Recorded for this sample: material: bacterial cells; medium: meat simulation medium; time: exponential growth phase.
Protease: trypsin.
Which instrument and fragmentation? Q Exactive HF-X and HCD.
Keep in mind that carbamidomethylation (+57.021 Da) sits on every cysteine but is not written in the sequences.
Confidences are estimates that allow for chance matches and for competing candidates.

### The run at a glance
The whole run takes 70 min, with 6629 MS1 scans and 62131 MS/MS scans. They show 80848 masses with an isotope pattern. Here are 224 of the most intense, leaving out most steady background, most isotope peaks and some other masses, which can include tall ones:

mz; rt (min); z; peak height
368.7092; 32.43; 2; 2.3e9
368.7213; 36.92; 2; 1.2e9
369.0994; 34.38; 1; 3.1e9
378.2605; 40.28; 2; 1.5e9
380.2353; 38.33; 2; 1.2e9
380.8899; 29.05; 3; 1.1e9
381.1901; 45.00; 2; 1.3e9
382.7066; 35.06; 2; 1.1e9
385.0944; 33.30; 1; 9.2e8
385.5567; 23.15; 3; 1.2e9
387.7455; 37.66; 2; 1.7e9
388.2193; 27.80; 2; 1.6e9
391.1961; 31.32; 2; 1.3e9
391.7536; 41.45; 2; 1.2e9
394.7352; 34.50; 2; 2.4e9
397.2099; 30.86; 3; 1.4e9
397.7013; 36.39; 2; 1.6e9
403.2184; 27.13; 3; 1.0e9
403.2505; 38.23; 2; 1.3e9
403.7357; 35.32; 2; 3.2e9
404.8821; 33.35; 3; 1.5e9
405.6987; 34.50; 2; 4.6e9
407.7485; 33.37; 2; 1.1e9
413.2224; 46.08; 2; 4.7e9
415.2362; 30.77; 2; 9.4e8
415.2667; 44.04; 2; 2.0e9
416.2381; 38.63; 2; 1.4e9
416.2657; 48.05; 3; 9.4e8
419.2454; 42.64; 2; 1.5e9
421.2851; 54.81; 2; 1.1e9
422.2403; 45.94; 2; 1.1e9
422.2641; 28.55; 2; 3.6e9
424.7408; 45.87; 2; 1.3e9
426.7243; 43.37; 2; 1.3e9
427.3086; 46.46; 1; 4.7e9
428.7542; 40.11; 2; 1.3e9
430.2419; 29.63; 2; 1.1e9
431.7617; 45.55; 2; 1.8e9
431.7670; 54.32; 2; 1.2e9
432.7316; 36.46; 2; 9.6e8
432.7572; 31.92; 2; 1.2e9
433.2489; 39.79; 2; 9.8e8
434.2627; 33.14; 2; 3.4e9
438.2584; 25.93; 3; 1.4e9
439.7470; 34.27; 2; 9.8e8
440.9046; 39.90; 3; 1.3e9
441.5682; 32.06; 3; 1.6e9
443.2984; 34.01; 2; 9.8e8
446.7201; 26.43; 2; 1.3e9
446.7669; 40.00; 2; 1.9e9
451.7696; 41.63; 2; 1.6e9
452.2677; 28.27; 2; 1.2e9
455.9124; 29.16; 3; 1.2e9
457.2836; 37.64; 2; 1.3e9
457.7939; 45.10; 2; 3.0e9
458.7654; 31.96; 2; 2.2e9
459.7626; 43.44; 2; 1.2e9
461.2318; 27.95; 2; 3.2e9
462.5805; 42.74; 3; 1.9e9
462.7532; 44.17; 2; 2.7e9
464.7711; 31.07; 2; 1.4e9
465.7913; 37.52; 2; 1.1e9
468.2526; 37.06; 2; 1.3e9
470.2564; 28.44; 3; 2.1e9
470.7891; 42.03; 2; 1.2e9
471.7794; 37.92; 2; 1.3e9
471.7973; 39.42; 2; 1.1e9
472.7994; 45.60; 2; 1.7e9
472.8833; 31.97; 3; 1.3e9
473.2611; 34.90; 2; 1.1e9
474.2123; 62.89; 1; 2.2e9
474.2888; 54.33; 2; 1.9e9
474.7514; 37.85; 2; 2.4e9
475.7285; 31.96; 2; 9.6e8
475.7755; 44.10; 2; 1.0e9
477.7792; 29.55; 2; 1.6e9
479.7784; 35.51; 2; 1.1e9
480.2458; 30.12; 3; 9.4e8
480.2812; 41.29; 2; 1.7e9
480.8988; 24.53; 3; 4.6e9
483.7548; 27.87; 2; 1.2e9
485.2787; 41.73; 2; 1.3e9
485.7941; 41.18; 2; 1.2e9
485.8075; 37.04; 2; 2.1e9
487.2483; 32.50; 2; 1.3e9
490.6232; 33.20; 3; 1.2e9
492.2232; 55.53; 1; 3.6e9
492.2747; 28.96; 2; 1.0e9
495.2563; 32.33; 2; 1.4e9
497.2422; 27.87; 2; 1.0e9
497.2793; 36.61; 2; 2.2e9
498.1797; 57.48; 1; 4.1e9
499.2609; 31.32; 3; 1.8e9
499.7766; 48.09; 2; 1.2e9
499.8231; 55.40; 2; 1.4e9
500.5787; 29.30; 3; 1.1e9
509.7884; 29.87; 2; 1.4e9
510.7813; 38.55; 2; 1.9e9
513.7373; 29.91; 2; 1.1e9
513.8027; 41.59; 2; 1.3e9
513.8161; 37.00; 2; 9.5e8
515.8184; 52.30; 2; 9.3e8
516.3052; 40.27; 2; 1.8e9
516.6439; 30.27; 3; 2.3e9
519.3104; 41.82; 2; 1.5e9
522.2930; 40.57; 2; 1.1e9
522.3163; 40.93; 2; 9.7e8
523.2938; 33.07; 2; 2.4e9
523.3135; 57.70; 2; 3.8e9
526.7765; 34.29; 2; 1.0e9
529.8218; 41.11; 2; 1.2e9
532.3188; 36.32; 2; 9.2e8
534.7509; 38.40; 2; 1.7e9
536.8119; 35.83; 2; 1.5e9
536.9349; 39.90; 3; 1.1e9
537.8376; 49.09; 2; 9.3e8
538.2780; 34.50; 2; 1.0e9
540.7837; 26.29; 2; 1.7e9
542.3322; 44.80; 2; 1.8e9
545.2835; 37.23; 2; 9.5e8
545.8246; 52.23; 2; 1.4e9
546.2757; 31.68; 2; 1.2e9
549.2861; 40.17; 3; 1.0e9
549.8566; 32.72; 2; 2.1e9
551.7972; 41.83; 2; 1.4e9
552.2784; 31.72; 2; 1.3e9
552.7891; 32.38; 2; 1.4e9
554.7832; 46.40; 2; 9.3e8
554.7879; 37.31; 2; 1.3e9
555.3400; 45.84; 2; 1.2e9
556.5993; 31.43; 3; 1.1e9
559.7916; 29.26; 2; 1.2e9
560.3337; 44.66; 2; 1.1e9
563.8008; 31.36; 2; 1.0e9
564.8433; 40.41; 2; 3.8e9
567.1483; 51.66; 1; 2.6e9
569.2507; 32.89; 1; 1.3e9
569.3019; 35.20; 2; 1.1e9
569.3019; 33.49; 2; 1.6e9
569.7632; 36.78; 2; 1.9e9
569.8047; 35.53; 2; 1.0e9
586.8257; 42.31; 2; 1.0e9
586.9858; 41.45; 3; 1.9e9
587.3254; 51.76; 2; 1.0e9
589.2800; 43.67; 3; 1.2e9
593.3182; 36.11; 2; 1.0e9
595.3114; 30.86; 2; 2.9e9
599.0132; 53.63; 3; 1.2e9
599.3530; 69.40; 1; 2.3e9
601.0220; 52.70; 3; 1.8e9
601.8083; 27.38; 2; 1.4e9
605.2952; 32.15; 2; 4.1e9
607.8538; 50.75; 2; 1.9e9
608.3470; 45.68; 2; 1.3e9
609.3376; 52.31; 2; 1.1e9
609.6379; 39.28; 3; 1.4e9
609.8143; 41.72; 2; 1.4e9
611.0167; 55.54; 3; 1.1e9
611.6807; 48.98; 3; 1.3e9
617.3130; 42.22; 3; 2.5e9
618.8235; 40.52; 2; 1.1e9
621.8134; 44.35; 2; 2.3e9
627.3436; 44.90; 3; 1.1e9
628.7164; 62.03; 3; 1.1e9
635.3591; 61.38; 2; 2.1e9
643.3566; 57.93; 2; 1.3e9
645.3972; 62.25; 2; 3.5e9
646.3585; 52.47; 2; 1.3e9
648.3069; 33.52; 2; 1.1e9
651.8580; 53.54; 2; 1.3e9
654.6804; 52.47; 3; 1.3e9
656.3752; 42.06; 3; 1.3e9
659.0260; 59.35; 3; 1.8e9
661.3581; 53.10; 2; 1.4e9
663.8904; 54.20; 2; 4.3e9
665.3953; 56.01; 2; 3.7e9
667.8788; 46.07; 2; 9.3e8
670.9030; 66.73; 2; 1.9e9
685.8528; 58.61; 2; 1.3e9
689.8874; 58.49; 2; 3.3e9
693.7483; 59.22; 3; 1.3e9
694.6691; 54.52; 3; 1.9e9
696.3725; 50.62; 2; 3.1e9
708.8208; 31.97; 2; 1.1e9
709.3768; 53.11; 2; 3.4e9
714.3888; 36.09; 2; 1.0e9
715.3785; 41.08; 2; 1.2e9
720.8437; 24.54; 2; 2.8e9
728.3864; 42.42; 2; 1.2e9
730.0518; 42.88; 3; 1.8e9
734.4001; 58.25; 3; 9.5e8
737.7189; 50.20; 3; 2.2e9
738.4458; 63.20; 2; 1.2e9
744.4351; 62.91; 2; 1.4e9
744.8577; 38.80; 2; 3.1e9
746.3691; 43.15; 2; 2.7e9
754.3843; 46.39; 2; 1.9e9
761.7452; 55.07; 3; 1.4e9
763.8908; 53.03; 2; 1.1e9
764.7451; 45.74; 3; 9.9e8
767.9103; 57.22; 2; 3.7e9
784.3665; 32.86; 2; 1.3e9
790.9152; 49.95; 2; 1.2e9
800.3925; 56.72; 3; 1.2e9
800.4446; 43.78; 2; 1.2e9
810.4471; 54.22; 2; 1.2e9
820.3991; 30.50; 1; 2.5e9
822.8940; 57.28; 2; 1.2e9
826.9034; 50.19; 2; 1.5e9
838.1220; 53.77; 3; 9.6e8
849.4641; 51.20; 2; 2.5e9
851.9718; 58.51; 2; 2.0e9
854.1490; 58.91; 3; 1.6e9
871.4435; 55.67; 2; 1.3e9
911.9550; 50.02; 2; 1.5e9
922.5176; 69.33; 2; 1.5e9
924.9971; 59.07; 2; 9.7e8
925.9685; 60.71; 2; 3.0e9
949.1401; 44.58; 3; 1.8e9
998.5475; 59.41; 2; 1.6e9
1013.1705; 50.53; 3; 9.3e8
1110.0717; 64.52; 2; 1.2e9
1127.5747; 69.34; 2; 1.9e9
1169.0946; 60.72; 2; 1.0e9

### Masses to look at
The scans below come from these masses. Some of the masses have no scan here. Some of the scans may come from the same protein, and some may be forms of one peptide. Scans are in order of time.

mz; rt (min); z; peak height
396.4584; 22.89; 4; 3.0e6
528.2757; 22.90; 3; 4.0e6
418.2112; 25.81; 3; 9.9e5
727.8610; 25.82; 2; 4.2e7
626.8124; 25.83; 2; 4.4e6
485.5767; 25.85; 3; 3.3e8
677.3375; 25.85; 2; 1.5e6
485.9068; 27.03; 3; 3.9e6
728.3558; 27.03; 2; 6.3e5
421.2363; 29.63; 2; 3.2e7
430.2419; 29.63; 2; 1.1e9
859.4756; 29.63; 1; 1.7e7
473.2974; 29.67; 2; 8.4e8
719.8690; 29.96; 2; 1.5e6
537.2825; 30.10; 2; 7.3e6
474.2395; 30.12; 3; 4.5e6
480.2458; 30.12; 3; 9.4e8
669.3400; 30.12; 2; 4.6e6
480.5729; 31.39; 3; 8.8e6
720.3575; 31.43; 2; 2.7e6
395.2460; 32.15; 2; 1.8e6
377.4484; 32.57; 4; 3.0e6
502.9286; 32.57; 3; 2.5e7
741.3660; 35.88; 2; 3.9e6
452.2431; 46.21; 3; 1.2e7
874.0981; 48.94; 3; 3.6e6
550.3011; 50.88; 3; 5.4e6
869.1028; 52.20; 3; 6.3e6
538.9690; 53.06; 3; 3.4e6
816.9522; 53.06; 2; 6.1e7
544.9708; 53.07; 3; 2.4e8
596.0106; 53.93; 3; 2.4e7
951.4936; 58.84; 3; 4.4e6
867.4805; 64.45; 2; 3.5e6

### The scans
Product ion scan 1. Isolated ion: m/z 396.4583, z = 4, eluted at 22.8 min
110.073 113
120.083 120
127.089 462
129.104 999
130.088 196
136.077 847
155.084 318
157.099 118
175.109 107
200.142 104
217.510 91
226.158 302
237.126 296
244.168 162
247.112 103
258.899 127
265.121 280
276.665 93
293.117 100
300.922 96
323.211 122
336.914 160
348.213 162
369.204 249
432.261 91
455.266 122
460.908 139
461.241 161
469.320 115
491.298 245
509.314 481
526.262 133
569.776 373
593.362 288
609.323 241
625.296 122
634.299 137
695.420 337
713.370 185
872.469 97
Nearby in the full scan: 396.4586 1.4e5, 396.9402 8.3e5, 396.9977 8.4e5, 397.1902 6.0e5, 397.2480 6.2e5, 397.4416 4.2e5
Peak identities: 432.261: y3 | 609.323: y10 2+ | 460.908: y11 3+ | 130.088: y1-NH3 | 175.109: a2 | 136.077: imm Y | 461.241: y11 3+ M+1
Match: TTYM[Oxidation]AKPNEVERK
Confidence: good
Protein: Large ribosomal subunit protein uL13 (rplM, A0AAW9JRP5)

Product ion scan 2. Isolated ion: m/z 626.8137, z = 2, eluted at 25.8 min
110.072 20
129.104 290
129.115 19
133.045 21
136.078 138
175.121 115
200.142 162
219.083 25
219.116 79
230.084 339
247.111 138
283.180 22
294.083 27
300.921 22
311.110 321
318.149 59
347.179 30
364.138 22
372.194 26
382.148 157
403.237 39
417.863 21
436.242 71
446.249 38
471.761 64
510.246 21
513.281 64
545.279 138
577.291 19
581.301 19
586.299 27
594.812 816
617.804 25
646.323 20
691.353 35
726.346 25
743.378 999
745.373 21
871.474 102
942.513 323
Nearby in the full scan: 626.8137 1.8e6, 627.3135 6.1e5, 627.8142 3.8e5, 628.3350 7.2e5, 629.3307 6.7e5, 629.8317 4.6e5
Peak identities: 175.121: y1 | 403.237: y3 | 646.323: y5 | 743.378: y6 | 372.194: y6 2+ | 871.474: y7 | 436.242: y7 2+ | 942.513: y8 | 471.761: y8 2+ | 545.279: y9 2+ | 311.110: b2 | 382.148: b3 | 510.246: b4 | 726.346: y6-NH3 | 513.281: y9-CH4SO 2+ | 247.111: b2-CH4SO | 318.149: b3-CH4SO | 364.138: b3-H2O | 446.249: b4-CH4SO | 594.812: p-CH4SO 2+ | 617.804: p-H2O 2+ | 200.142: internal AK | 219.083: internal M[Oxidation]A | 347.179: internal M[Oxidation]AK | 129.115: imm R | 136.078: imm Y
Match: YM[Oxidation]AKPNEVER
Confidence: firm
Protein: Large ribosomal subunit protein uL13 (rplM, A0AAW9JRP5)

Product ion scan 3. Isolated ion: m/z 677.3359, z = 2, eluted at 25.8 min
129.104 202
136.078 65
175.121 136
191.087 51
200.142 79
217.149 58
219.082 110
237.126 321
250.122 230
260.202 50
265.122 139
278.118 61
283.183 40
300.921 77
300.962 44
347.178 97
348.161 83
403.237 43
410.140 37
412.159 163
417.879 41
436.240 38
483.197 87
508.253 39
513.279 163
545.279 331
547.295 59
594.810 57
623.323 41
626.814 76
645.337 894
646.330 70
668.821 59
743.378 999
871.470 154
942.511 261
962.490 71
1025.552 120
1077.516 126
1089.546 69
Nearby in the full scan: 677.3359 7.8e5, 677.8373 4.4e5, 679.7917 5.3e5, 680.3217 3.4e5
Compared with scan 2, the neutral mass is about 101.04 Da heavier. The two peak together, so the shorter may have broken off the longer in the ion source. Recurring here: scan 2's y1, y3, y5, y6, y7, y7 2+, y8 and y9 2+. Shifted by that mass: scan 2's b2 to 412.159 (b3 here), b3 to 483.197 (b4 here).
Peak identities: 175.121: y1 | 403.237: y3 | 646.330: y5 | 743.378: y6 | 871.470: y7 | 436.240: y7 2+ | 942.511: y8 | 1089.546: y9 | 545.279: y9 2+ | 626.814: y10 2+ | 265.122: b2 | 412.159: b3 | 483.197: b4 | 1025.552: y9-CH4SO | 513.279: y9-CH4SO 2+ | 594.810: y10-CH4SO 2+ | 348.161: b3-CH4SO | 547.295: b5-CH4SO | 237.126: a2 | 645.337: p-CH4SO 2+ | 668.821: p-NH3 2+ | 191.087: internal M[Oxidation]A-CO | 200.142: internal AK | 219.082: internal M[Oxidation]A | 347.178: internal M[Oxidation]AK | 136.078: imm Y
Match: TYM[Oxidation]AKPNEVER
Confidence: firm
Protein: Large ribosomal subunit protein uL13 (rplM, A0AAW9JRP5)

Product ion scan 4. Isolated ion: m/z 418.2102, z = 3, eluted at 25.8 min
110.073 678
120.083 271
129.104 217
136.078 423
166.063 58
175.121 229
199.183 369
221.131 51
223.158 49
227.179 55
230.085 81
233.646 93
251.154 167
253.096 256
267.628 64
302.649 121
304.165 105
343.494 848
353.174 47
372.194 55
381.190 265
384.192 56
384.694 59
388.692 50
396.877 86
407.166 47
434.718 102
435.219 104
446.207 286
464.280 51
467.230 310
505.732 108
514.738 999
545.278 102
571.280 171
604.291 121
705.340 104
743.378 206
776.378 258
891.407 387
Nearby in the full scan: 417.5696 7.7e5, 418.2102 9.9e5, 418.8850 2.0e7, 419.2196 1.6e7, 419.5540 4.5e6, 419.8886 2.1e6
The same neutral mass as scan 2, in a different charge state and at about the same time. Shared peaks include that scan's y1, y6, y6 2+ and y9 2+.
Peak identities: 175.121: y1 | 304.165: y2 | 743.378: y6 | 372.194: y6 2+ | 545.278: y9 2+ | 396.877: p-CH4SO 3+ | 136.078: imm Y
Match: YM[Oxidation]AKPNEVER
Confidence: fair
Protein: Large ribosomal subunit protein uL13 (rplM, A0AAW9JRP5), if the peptide is right

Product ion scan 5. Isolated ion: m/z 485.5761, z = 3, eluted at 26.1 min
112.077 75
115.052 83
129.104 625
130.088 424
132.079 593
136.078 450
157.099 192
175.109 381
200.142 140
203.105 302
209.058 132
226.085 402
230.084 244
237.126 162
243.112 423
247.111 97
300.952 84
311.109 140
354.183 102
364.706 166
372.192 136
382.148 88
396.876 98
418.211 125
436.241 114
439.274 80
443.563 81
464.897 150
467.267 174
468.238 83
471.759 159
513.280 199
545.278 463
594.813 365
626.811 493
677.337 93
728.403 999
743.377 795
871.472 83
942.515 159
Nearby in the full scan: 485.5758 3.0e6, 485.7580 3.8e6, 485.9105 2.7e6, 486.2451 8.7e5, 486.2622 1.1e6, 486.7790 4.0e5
Relative to scan 3, this peptide measures about 101.05 Da heavier. The two peak together, so the shorter may have broken off the longer in the ion source. Recurring here: that scan's y6, y7, y7 2+, y8, y9 2+ and y10 2+.
Peak identities: 743.377: y6 | 372.192: y6 2+ | 871.472: y7 | 436.241: y7 2+ | 942.515: y8 | 471.759: y8 2+ | 545.278: y9 2+ | 626.811: y10 2+ | 418.211: y10 3+ | 677.337: y11 2+ | 203.105: b2 | 513.280: y9-CH4SO 2+ | 594.813: y10-CH4SO 2+ | 175.109: a2 | 382.148: internal YM[Oxidation]A | 136.078: imm Y
Match: TTYM[Oxidation]AKPNEVER
Confidence: firm
Protein: Large ribosomal subunit protein uL13 (rplM, A0AAW9JRP5)

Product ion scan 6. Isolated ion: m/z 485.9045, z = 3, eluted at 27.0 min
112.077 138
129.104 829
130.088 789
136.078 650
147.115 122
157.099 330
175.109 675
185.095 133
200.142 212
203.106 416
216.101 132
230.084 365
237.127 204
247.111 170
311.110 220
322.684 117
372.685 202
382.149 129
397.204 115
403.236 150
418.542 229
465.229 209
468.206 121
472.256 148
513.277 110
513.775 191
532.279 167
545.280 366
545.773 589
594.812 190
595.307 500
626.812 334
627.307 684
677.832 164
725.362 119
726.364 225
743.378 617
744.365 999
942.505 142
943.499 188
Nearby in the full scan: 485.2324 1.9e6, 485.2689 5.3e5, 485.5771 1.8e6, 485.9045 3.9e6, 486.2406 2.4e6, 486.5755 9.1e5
Against scan 5, the neutral mass is about 0.99 Da heavier. The peaks in common include that scan's b2. Moved by the same mass, divided by the ion's charge: that scan's y6 to 744.365, y6 2+ to 372.685, y8 to 943.499, y8 2+ to 472.256, y9 2+ to 545.773.
Peak identities: 403.236: y3 | 532.279: y4 | 744.365: y6 | 372.685: y6 2+ | 943.499: y8 | 472.256: y8 2+ | 545.773: y9 2+ | 627.307: y10 2+ | 418.542: y10 3+ | 677.832: y11 2+ | 203.106: b2 | 726.364: y6-H2O | 513.775: y9-CH4SO 2+ | 595.307: y10-CH4SO 2+ | 185.095: b2-H2O | 175.109: a2 | 200.142: internal AK | 311.110: internal YM[Oxidation] | 382.149: internal YM[Oxidation]A | 136.078: imm Y
Match: TTYM[Oxidation]AKPN[Deamidated]EVER
Confidence: good
Protein: Large ribosomal subunit protein uL13 (rplM, A0AAW9JRP5)

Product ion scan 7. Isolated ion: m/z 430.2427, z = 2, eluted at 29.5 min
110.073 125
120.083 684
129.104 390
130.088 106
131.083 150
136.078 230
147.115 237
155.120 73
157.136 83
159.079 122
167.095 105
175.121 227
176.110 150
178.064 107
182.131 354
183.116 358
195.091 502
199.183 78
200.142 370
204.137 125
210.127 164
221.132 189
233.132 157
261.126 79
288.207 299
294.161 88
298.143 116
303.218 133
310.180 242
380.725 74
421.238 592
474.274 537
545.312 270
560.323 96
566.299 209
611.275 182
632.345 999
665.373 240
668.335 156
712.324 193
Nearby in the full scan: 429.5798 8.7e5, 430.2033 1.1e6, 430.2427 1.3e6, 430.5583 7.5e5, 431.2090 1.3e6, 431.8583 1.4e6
Peak identities: 175.121: y1 | 288.207: y2 | 474.274: y4 | 545.312: y5 | 632.345: y6 | 210.127: b2-H2O | 298.143: b3-NH3 | 668.335: b7-NH3 | 200.142: a2 | 421.238: p-H2O 2+
Match: QVSAGELR
Confidence: firm
Protein: Large ribosomal subunit protein uL13 (rplM, A0AAW9JRP5)

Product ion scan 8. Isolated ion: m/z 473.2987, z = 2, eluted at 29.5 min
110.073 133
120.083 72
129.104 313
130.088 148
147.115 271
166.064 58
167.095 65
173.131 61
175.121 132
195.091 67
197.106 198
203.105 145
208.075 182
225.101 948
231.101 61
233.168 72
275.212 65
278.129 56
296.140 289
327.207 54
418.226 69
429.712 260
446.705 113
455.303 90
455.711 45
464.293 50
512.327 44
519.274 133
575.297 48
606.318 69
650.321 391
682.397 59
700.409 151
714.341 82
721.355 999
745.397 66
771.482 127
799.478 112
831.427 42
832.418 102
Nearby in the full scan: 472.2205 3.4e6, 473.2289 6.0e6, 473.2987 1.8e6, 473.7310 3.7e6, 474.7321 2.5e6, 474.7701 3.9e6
Peak identities: 147.115: y1 | 512.327: b4 | 700.409: b6 | 799.478: b7 | 130.088: y1-NH3 | 682.397: b6-H2O | 464.293: p-H2O 2+
Match: RLIETSVK
Confidence: good
Protein: Large ribosomal subunit protein uL13 (rplM, A0AAW9JRP5)

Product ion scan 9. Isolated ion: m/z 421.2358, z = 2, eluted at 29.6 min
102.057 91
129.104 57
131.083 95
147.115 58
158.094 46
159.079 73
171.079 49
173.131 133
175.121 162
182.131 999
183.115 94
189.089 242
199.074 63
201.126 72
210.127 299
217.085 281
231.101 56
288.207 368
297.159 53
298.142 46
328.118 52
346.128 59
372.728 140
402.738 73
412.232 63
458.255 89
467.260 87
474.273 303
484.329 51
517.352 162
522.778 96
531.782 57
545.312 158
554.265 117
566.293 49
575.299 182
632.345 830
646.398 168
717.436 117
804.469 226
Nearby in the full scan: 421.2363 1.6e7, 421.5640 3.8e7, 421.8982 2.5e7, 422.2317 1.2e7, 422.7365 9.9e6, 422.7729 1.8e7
Peak identities: none made
Match: no peptide assigned

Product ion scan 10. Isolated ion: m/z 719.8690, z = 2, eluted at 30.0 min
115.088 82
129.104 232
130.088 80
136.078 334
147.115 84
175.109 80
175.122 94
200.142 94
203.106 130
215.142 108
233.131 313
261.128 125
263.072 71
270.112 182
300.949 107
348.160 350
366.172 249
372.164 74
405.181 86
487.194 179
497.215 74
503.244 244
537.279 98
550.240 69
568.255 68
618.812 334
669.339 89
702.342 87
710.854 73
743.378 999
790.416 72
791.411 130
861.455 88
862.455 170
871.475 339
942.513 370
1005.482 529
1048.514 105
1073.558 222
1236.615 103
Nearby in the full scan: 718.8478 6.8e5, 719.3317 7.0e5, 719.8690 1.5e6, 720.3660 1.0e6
Relative to scan 5, the neutral mass is about 15.98 Da lighter. The peaks in common include that scan's b2, y6, y7 and y8. Moved by the same mass, divided by the ion's charge: that scan's y9 2+ to 537.279, y10 2+ to 618.812, y11 2+ to 669.339.
Peak identities: 175.122: y1 | 743.378: y6 | 871.475: y7 | 942.513: y8 | 1073.558: y9 | 537.279: y9 2+ | 1236.615: y10 | 618.812: y10 2+ | 669.339: y11 2+ | 203.106: b2 | 366.172: b3 | 497.215: b4 | 568.255: b5 | 348.160: b3-H2O | 550.240: b5-H2O | 175.109: a2 | 710.854: p-H2O 2+ | 200.142: internal AK | 136.078: imm Y
Match: TTYMAKPNEVER
Confidence: good
Protein: Large ribosomal subunit protein uL13 (rplM, A0AAW9JRP5)

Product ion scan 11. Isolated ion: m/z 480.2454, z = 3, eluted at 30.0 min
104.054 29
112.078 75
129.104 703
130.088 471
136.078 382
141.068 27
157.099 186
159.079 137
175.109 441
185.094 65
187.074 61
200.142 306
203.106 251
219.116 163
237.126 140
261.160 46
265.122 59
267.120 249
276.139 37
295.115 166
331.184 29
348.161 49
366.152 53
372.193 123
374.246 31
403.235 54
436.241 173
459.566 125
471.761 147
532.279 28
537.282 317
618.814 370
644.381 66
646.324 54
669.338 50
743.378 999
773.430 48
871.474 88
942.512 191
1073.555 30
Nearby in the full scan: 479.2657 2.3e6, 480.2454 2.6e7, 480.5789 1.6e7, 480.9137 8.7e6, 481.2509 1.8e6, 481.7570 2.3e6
Same neutral mass as scan 10, at another charge and at about the same time. Recurring here: that scan's b2, y6, y7, y8, y9, y9 2+, y10 2+ and y11 2+.
Peak identities: 403.235: y3 | 532.279: y4 | 646.324: y5 | 743.378: y6 | 372.193: y6 2+ | 871.474: y7 | 436.241: y7 2+ | 942.512: y8 | 471.761: y8 2+ | 1073.555: y9 | 537.282: y9 2+ | 618.814: y10 2+ | 669.338: y11 2+ | 203.106: b2 | 185.094: b2-H2O | 348.161: b3-H2O | 175.109: a2 | 200.142: internal AK | 237.126: internal TY-CO | 265.122: internal TY | 267.120: internal YM-CO | 295.115: internal YM | 331.184: internal MAK | 366.152: internal YMA | 104.054: imm M | 136.078: imm Y
Match: TTYMAKPNEVER
Confidence: firm
Protein: Large ribosomal subunit protein uL13 (rplM, A0AAW9JRP5)

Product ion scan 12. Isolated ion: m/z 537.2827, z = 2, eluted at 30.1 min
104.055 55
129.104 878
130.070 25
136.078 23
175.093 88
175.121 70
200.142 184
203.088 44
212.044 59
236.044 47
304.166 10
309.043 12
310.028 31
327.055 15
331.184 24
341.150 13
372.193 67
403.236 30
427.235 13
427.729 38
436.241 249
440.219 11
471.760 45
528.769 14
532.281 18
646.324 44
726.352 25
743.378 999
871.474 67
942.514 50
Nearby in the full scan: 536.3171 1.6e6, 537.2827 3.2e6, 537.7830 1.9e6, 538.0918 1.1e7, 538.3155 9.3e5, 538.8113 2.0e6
Against scan 11, this peptide measures about 365.16 Da lighter. The two peak together, so the shorter may have broken off the longer in the ion source. Recurring here: scan 11's y4, y5, y6, y6 2+, y7, y7 2+, y8 and y8 2+.
Peak identities: 175.121: y1 | 304.166: y2 | 403.236: y3 | 532.281: y4 | 646.324: y5 | 743.378: y6 | 372.193: y6 2+ | 871.474: y7 | 436.241: y7 2+ | 942.514: y8 | 471.760: y8 2+ | 203.088: b2 | 331.184: b3 | 726.352: y6-NH3 | 427.235: y7-H2O 2+ | 427.729: y7-NH3 2+ | 175.093: a2 | 528.769: p-NH3 2+ | 200.142: internal AK | 341.150: internal PNE | 440.219: internal PNEV | 104.055: imm M
Match: MAKPNEVER
Confidence: firm
Protein: Large ribosomal subunit protein uL13 (rplM, A0AAW9JRP5)

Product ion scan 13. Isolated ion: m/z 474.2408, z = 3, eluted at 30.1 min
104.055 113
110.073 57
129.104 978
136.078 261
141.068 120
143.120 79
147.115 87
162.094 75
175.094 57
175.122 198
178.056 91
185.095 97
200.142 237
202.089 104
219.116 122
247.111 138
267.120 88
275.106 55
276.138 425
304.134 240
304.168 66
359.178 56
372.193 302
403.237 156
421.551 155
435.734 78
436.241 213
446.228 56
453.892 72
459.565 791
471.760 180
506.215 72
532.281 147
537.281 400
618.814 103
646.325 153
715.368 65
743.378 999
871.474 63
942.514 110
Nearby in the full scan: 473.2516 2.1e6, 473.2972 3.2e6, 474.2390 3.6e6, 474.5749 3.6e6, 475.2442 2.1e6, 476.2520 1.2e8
Peak identities: 175.122: y1 | 304.168: y2 | 403.237: y3 | 532.281: y4 | 646.325: y5 | 743.378: y6 | 372.193: y6 2+ | 871.474: y7 | 436.241: y7 2+ | 942.514: y8 | 471.760: y8 2+ | 537.281: y9 2+ | 618.814: y10 2+ | 185.095: b2 | 200.142: internal AK | 219.116: internal T[Dehydrated]Y-CO | 247.111: internal T[Dehydrated]Y | 104.055: imm M | 136.078: imm Y
Match: TT[Dehydrated]YMAKPNEVER
Confidence: tentative
Other candidates: T[Dehydrated]TYMAKPNEVER - tentative
The site of the modification is ambiguous.
Protein: Large ribosomal subunit protein uL13 (rplM, A0AAW9JRP5)

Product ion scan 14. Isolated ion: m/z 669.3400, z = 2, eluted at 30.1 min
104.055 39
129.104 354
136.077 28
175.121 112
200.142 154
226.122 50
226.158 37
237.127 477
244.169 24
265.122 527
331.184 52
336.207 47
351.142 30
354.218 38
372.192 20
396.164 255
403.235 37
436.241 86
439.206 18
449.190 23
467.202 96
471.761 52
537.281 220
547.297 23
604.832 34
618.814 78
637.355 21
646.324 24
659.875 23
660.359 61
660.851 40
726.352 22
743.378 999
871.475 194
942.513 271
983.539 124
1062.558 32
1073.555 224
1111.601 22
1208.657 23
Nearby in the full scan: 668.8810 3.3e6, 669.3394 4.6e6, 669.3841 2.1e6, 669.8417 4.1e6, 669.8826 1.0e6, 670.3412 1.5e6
Relative to scan 3, the neutral mass is about 15.99 Da lighter. Shared peaks include that scan's b2, y1, y3, y5, y6, y7, y7 2+ and y8. Moved by the same mass, divided by the ion's charge: scan 3's b3 to 396.164, b4 to 467.202, y9 to 1073.555, y9 2+ to 537.281, y10 2+ to 618.814.
Peak identities: 175.121: y1 | 403.235: y3 | 646.324: y5 | 743.378: y6 | 372.192: y6 2+ | 871.475: y7 | 436.241: y7 2+ | 942.513: y8 | 471.761: y8 2+ | 1073.555: y9 | 537.281: y9 2+ | 618.814: y10 2+ | 265.122: b2 | 396.164: b3 | 467.202: b4 | 726.352: y6-NH3 | 449.190: b4-H2O | 237.127: a2 | 439.206: a4 | 200.142: internal AK | 226.158: internal KP | 331.184: internal MAK | 104.055: imm M | 136.077: imm Y
Match: TYMAKPNEVER
Confidence: firm
Protein: Large ribosomal subunit protein uL13 (rplM, A0AAW9JRP5)

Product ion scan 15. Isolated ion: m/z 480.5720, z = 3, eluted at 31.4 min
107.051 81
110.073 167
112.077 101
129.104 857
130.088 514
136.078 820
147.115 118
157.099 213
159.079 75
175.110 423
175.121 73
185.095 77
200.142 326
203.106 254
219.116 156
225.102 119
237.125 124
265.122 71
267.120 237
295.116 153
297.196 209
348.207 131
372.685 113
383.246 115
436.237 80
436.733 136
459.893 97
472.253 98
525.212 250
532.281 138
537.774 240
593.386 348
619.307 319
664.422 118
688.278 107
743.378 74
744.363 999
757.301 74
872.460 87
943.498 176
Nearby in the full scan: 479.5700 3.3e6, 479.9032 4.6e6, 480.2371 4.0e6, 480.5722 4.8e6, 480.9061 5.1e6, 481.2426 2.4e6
Against scan 10, this peptide measures about 0.97 Da heavier. Shared peaks include scan 10's b2 and y1. Shifted by that mass, divided by the ion's charge: scan 10's y6 to 744.363, y7 to 872.460, y8 to 943.498, y9 2+ to 537.774, y10 2+ to 619.307.
Peak identities: 175.121: y1 | 532.281: y4 | 744.363: y6 | 372.685: y6 2+ | 872.460: y7 | 436.733: y7 2+ | 943.498: y8 | 472.253: y8 2+ | 537.774: y9 2+ | 619.307: y10 2+ | 203.106: b2 | 185.095: b2-H2O | 175.110: a2 | 200.142: internal AK | 237.125: internal TY-CO | 265.122: internal TY | 267.120: internal YM-CO | 295.116: internal YM | 297.196: internal AKP | 136.078: imm Y
Match: TTYMAKPN[Deamidated]EVER
Confidence: firm
Protein: Large ribosomal subunit protein uL13 (rplM, A0AAW9JRP5)

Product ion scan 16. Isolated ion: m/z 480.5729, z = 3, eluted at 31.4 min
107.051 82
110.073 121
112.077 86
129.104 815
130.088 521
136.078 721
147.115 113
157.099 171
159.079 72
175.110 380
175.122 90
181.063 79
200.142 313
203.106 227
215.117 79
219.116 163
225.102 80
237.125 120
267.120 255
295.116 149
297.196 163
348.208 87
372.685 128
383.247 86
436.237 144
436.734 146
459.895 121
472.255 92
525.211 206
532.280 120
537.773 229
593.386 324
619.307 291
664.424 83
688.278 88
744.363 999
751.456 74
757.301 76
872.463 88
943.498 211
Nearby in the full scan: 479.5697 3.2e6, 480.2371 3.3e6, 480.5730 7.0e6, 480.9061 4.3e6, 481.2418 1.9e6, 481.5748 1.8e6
The same precursor as scan 15 and at about the same time. The peaks in common include scan 15's y6, y6 2+, y7, y7 2+, y8, y8 2+, y9 2+ and y10 2+.
Peak identities: 175.122: y1 | 532.280: y4 | 744.363: y6 | 372.685: y6 2+ | 872.463: y7 | 436.734: y7 2+ | 943.498: y8 | 472.255: y8 2+ | 537.773: y9 2+ | 619.307: y10 2+ | 203.106: b2 | 175.110: a2 | 200.142: internal AK | 267.120: internal YM-CO | 295.116: internal YM | 297.196: internal AKP | 136.078: imm Y
Match: TTYMAKPN[Deamidated]EVER
Confidence: firm
Protein: Large ribosomal subunit protein uL13 (rplM, A0AAW9JRP5)

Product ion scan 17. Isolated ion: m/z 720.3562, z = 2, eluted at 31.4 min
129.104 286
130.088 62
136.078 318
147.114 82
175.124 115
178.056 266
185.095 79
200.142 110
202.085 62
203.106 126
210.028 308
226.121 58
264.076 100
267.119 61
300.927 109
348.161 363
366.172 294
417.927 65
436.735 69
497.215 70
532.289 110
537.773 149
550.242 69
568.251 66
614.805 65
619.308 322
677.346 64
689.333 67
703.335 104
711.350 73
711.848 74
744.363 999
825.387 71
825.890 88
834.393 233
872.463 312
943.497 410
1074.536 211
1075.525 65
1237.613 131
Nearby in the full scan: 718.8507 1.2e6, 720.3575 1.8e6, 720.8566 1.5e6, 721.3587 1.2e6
Same neutral mass as scan 16, in a different charge state and at about the same time. Shared peaks include that scan's b2, y1, y6, y7, y7 2+, y8, y9 2+ and y10 2+.
Peak identities: 175.124: y1 | 744.363: y6 | 872.463: y7 | 436.735: y7 2+ | 943.497: y8 | 1074.536: y9 | 537.773: y9 2+ | 1237.613: y10 | 619.308: y10 2+ | 203.106: b2 | 366.172: b3 | 497.215: b4 | 568.251: b5 | 185.095: b2-H2O | 348.161: b3-H2O | 550.242: b5-H2O | 711.350: p-H2O 2+ | 711.848: p-NH3 2+ | 200.142: internal AK | 136.078: imm Y
Match: TTYMAKPN[Deamidated]EVER
Confidence: good
Protein: Large ribosomal subunit protein uL13 (rplM, A0AAW9JRP5)

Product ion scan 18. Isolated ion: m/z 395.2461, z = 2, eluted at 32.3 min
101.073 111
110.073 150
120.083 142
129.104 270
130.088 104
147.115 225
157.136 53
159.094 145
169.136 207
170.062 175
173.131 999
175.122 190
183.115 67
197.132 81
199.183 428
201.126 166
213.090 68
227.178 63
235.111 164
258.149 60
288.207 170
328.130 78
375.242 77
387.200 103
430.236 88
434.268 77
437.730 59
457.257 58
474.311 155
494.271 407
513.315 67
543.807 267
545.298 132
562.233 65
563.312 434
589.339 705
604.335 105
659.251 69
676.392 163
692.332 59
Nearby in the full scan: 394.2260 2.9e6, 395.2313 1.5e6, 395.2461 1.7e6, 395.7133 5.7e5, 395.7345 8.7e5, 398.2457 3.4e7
Peak identities: 147.115: y1 | 434.268: y4 | 563.312: y5 | 676.392: y6 | 227.178: b2 | 129.104: y1-H2O | 130.088: y1-NH3 | 545.298: y5-H2O | 199.183: a2
Match: LIETSVK
Confidence: firm
Protein: Large ribosomal subunit protein uL13 (rplM, A0AAW9JRP5)

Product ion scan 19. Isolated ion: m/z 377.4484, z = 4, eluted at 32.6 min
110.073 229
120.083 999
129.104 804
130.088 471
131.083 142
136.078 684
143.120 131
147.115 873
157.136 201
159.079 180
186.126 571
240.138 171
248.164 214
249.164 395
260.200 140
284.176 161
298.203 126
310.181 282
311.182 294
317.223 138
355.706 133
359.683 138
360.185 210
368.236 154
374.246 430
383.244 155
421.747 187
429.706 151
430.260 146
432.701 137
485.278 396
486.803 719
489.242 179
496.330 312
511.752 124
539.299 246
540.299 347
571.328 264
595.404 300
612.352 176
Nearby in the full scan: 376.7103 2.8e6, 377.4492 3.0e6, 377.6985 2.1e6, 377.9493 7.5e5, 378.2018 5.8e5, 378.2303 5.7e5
Peak identities: 147.115: y1 | 260.200: y2 | 317.223: y3 | 374.246: y4 | 429.706: b7 2+ | 129.104: y1-H2O | 130.088: y1-NH3 | 485.278: y5-NH3 | 249.164: a2 | 110.073: imm H | 120.083: imm F | 136.078: imm Y
Match: IYYHHSGFQGGLK
Confidence: good
Protein: Large ribosomal subunit protein uL13 (rplM, A0AAW9JRP5)

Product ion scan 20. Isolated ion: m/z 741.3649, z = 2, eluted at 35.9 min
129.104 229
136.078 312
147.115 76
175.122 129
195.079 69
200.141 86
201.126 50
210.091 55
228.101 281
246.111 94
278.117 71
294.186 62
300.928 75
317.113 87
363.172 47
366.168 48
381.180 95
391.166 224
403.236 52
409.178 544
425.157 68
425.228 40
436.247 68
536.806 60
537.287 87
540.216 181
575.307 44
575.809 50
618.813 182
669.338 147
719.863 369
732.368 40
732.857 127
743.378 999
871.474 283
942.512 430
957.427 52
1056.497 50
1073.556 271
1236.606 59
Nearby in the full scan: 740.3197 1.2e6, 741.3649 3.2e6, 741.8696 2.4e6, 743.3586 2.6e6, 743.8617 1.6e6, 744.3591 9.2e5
Relative to scan 10, the neutral mass is about 42.99 Da heavier. Shared peaks include that scan's y1, y6, y7, y8, y9, y9 2+, y10 2+ and y11 2+. Moved by the same mass: that scan's b4 to 540.216.
Peak identities: 175.122: y1 | 403.236: y3 | 743.378: y6 | 871.474: y7 | 942.512: y8 | 1073.556: y9 | 537.287: y9 2+ | 618.813: y10 2+ | 669.338: y11 2+ | 246.111: b2 | 409.178: b3 | 540.216: b4 | 228.101: b2-H2O | 391.166: b3-H2O | 381.180: a3 | 732.857: p-NH3 2+ | 200.141: internal AK | 136.078: imm Y
Match: [Carbamyl]-TTYMAKPNEVER
Confidence: good
Protein: Large ribosomal subunit protein uL13 (rplM, A0AAW9JRP5)

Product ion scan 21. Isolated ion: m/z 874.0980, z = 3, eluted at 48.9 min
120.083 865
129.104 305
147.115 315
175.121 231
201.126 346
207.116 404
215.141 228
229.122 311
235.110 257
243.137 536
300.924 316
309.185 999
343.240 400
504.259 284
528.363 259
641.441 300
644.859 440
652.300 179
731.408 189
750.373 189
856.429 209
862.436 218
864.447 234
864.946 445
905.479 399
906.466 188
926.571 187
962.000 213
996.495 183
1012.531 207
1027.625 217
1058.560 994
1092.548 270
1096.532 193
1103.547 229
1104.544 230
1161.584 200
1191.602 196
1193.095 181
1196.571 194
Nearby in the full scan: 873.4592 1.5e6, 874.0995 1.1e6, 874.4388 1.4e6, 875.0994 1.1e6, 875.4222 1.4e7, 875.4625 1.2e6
Peak identities: 147.115: y1 | 343.240: y3 | 528.363: y5 | 641.441: y6 | 926.571: y9 | 1027.625: y10 | 905.479: y18 2+ | 962.000: y19 2+ | 1012.531: y20 2+ | 1092.548: y21 2+ | 1193.095: y24 2+ | 235.110: b2 | 129.104: y1-H2O | 207.116: a2 | 120.083: imm F
Match: FSGSGCTISTASASM[Oxidation]MTDAVIGKPVK with an M+1 precursor
Confidence: tentative
Other candidates: FSGSGCTISTASASMM[Oxidation]TDAVIGKPVK with an M+1 precursor - speculative
The site of the modification is ambiguous.
Protein: SUF system NifU family Fe-S cluster assembly protein (RAK27_00390, A0AAW9JY24)

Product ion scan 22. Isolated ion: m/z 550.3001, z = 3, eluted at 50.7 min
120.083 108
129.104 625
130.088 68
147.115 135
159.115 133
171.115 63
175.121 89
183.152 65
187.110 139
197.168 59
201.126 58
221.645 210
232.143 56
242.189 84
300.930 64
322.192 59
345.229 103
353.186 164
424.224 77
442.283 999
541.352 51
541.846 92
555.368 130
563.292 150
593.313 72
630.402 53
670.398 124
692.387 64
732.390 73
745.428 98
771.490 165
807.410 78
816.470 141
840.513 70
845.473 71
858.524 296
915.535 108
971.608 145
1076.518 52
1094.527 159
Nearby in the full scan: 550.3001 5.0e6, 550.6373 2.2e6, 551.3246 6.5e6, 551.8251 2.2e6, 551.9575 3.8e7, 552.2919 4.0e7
Peak identities: 175.121: y1 | 232.143: y2 | 345.229: y3 | 442.283: y4 | 221.645: y4 2+ | 555.368: y5 | 670.398: y6 | 593.313: b4 | 692.387: b5 | 807.410: b6 | 1094.527: b9 | 1076.518: b9-H2O
Match: KW[Oxidation]YVVDATDIPLGR
Confidence: fair
Protein: Large ribosomal subunit protein uL13 (rplM, A0AAW9JRP5), if the peptide is right

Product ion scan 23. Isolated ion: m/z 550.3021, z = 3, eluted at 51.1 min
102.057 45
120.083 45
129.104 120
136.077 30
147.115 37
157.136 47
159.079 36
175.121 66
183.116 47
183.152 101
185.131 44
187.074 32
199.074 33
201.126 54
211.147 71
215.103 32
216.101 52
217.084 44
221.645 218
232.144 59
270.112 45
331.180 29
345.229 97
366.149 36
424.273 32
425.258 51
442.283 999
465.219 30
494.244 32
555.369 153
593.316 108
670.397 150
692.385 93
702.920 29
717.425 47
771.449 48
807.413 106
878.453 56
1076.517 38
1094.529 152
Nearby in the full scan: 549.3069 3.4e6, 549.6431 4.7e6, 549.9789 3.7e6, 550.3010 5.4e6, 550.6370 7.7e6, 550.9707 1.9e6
Peak identities: 175.121: y1 | 232.144: y2 | 345.229: y3 | 442.283: y4 | 221.645: y4 2+ | 555.369: y5 | 670.397: y6 | 771.449: y7 | 331.180: b2 | 494.244: b3 | 593.316: b4 | 692.385: b5 | 807.413: b6 | 878.453: b7 | 1094.529: b9 | 424.273: y4-H2O | 425.258: y4-NH3 | 1076.517: b9-H2O | 159.079: internal DA-CO | 183.152: internal IP-CO | 187.074: internal DA | 199.074: internal TD-H2O | 211.147: internal IP | 215.103: internal VD | 217.084: internal TD | 366.149: internal W[Oxidation]Y | 465.219: internal W[Oxidation]YV | 136.077: imm Y
Match: KW[Oxidation]YVVDATDIPLGR
Confidence: fair
Protein: Large ribosomal subunit protein uL13 (rplM, A0AAW9JRP5), if the peptide is right

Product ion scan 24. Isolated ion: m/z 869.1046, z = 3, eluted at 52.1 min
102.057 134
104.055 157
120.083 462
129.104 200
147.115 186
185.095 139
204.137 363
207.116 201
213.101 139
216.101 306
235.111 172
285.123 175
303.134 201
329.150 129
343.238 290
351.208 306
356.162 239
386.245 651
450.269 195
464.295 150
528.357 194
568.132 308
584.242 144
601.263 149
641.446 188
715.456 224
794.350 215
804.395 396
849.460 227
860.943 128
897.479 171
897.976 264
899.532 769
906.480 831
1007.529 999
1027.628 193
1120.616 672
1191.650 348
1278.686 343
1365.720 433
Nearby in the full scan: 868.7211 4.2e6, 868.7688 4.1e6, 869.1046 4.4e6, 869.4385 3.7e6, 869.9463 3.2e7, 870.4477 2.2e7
Peak identities: 147.115: y1 | 343.238: y3 | 528.357: y5 | 641.446: y6 | 1027.628: y10 | 897.479: y18 2+ | 235.111: b2 | 129.104: y1-H2O | 207.116: a2 | 104.055: imm M | 120.083: imm F | 897.976: y18 2+ M+1
Match: FSGSGCTISTASASMMTDAVIGKPVK with an M+2 precursor
Confidence: tentative
Protein: SUF system NifU family Fe-S cluster assembly protein (RAK27_00390, A0AAW9JY24), if the peptide is right

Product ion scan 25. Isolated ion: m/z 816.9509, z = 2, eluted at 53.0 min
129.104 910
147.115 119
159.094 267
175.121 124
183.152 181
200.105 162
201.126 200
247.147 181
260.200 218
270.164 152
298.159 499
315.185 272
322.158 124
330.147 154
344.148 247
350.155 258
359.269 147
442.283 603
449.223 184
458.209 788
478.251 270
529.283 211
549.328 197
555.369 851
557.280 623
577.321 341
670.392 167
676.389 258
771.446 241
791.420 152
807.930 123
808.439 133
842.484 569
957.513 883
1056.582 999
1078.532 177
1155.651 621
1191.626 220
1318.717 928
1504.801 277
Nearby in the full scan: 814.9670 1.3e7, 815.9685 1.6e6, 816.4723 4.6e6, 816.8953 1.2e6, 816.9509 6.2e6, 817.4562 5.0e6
Peak identities: 175.121: y1 | 442.283: y4 | 555.369: y5 | 670.392: y6 | 771.446: y7 | 842.484: y8 | 957.513: y9 | 1056.582: y10 | 1155.651: y11 | 1318.717: y12 | 1504.801: y13 | 315.185: b2 | 478.251: b3 | 577.321: b4 | 676.389: b5 | 791.420: b6 | 1078.532: b9 | 1191.626: b10 | 298.159: b2-NH3 | 549.328: a4 | 808.439: p-NH3 2+ | 322.158: internal WY-CO | 350.155: internal WY | 449.223: internal WYV | 159.094: imm W
Match: KWYVVDATDIPLGR
Confidence: firm
Protein: Large ribosomal subunit protein uL13 (rplM, A0AAW9JRP5)

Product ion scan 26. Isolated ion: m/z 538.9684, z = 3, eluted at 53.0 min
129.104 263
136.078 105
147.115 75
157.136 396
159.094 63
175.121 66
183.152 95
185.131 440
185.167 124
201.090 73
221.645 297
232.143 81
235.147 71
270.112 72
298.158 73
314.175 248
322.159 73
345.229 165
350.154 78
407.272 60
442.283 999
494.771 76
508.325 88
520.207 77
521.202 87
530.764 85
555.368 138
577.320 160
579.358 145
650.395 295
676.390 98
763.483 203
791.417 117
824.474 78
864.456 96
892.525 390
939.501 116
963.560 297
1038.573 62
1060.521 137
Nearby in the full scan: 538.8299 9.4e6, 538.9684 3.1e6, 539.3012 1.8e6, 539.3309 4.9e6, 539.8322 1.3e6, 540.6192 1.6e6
Peak identities: 175.121: y1 | 232.143: y2 | 345.229: y3 | 442.283: y4 | 221.645: y4 2+ | 555.368: y5 | 824.474: y8 | 939.501: y9 | 1038.573: y10 | 577.320: b4 | 676.390: b5 | 791.417: b6 | 1060.521: b9 | 530.764: b9 2+ | 298.158: b2-NH3 | 270.112: internal ATD[Dehydrated] | 314.175: internal VVD | 322.159: internal WY-CO | 350.154: internal WY | 136.078: imm Y | 159.094: imm W
Match: KWYVVDATD[Dehydrated]IPLGR
Confidence: tentative
Other candidates: KWYVVDAT[Dehydrated]DIPLGR - tentative
The site of the modification is ambiguous.
Protein: Large ribosomal subunit protein uL13 (rplM, A0AAW9JRP5)

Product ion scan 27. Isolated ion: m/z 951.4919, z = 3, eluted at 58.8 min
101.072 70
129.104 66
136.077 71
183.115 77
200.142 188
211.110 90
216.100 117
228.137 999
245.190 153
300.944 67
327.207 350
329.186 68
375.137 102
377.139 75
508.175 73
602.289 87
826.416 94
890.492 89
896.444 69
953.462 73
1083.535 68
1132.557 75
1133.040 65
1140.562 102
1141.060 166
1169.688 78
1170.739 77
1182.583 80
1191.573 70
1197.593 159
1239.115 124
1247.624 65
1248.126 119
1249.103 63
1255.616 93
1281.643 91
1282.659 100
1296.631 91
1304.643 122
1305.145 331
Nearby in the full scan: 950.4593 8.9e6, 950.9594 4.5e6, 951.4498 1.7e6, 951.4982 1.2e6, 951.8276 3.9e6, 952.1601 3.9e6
Peak identities: 245.190: y2 | 228.137: b2 | 327.207: b3 | 1140.562: b20 2+ | 1247.624: b22 2+ | 1304.643: b23 2+ | 211.110: b2-NH3 | 1239.115: b22-NH3 2+ | 200.142: a2 | 329.186: internal ITN | 602.289: internal PEFLD | 101.072: imm Q | 136.077: imm Y | 1141.060: b20 2+ M+1 | 1248.126: b22 2+ M+1 | 1305.145: b23 2+ M+1
Match: LNVYGGSEHEHQAQKPEFLDITNLI
Confidence: tentative
Protein: Large ribosomal subunit protein uL13 (rplM, A0AAW9JRP5), if the peptide is right

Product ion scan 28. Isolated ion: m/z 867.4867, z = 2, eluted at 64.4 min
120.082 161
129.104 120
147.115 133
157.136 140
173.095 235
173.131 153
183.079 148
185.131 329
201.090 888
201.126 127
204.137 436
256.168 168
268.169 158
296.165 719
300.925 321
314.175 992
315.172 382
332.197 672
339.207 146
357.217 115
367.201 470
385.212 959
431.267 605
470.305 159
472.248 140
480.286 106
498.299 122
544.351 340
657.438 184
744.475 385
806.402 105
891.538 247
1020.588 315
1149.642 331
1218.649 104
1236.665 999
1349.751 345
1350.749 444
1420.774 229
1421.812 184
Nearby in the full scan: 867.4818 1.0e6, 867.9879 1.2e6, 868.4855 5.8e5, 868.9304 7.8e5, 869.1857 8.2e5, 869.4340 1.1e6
Peak identities: 147.115: y1 | 204.137: y2 | 332.197: y3 | 431.267: y4 | 544.351: y5 | 657.438: y6 | 744.475: y7 | 891.538: y8 | 1020.588: y9 | 1236.665: y11 | 1349.751: y12 | 201.090: b2 | 314.175: b3 | 385.212: b4 | 498.299: b5 | 129.104: y1-H2O | 315.172: y3-NH3 | 1218.649: y11-H2O | 183.079: b2-H2O | 296.165: b3-H2O | 367.201: b4-H2O | 480.286: b5-H2O | 173.095: a2 | 357.217: a4 | 470.305: a5 | 157.136: internal AL-CO | 173.131: internal LS-CO | 185.131: internal AL | 201.126: internal LS | 256.168: internal ALA | 120.082: imm F | 1350.749: y12 M+1
Match: EALALSEEFSLLVQGK
Confidence: good
Protein: SUF system NifU family Fe-S cluster assembly protein (RAK27_00390, A0AAW9JY24)

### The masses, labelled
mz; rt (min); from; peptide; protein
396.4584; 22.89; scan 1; TTYM[Oxidation]AKPNEVERK; rplM
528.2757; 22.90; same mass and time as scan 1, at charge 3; TTYM[Oxidation]AKPNEVERK; rplM
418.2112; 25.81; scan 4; YM[Oxidation]AKPNEVER (uncertain); rplM, if the peptide is right
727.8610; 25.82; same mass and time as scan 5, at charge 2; TTYM[Oxidation]AKPNEVER; rplM
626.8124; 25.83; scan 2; YM[Oxidation]AKPNEVER; rplM
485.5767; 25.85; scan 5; TTYM[Oxidation]AKPNEVER; rplM
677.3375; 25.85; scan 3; TYM[Oxidation]AKPNEVER; rplM
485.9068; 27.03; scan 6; TTYM[Oxidation]AKPN[Deamidated]EVER; rplM
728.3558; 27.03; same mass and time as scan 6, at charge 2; TTYM[Oxidation]AKPN[Deamidated]EVER; rplM
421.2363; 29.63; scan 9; not assigned; -
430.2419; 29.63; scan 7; QVSAGELR; rplM
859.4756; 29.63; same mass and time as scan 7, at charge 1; QVSAGELR; rplM
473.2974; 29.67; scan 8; RLIETSVK; rplM
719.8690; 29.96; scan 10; TTYMAKPNEVER; rplM
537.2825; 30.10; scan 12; MAKPNEVER; rplM
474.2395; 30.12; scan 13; TT[Dehydrated]YMAKPNEVER (site uncertain); rplM
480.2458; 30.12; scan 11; TTYMAKPNEVER; rplM
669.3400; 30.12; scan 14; TYMAKPNEVER; rplM
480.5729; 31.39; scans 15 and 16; TTYMAKPN[Deamidated]EVER; rplM
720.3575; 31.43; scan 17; TTYMAKPN[Deamidated]EVER; rplM
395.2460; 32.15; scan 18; LIETSVK; rplM
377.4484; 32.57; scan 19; IYYHHSGFQGGLK; rplM
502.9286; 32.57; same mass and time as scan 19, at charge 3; IYYHHSGFQGGLK; rplM
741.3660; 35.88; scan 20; [Carbamyl]-TTYMAKPNEVER; rplM
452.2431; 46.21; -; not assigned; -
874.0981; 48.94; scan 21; FSGSGCTISTASASM[Oxidation]MTDAVIGKPVK with an M+1 precursor (site uncertain); SUF system NifU family Fe-S cluster assembly protein (A0AAW9JY24)
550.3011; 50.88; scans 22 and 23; KW[Oxidation]YVVDATDIPLGR (uncertain); rplM, if the peptide is right
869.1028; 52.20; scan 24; FSGSGCTISTASASMMTDAVIGKPVK with an M+2 precursor (uncertain); SUF system NifU family Fe-S cluster assembly protein (A0AAW9JY24), if the peptide is right
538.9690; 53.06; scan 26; KWYVVDATD[Dehydrated]IPLGR (site uncertain); rplM
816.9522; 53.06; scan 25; KWYVVDATDIPLGR; rplM
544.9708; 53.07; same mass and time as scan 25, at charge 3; KWYVVDATDIPLGR; rplM
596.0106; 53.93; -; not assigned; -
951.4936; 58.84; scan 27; LNVYGGSEHEHQAQKPEFLDITNLI (uncertain); rplM, if the peptide is right
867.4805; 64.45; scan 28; EALALSEEFSLLVQGK; SUF system NifU family Fe-S cluster assembly protein (A0AAW9JY24)

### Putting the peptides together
- Scans 1, 2, 3, 5, 6, 7, 8, 10, 11, 12, 13, 14, 15, 16, 17, 18, 19, 20, 25 and 26: 10 peptides of Large ribosomal subunit protein uL13 (rplM, A0AAW9JRP5). These scans cover residues 3-28, 74-94 and 100-107 of its 147 residues. Scans 4, 22, 23 and 27 may belong here too.
- Scans 21 and 28: 2 peptides of SUF system NifU family Fe-S cluster assembly protein (RAK27_00390, A0AAW9JY24). These scans cover residues 61-102 of its 155 residues. Scan 24 may belong here too.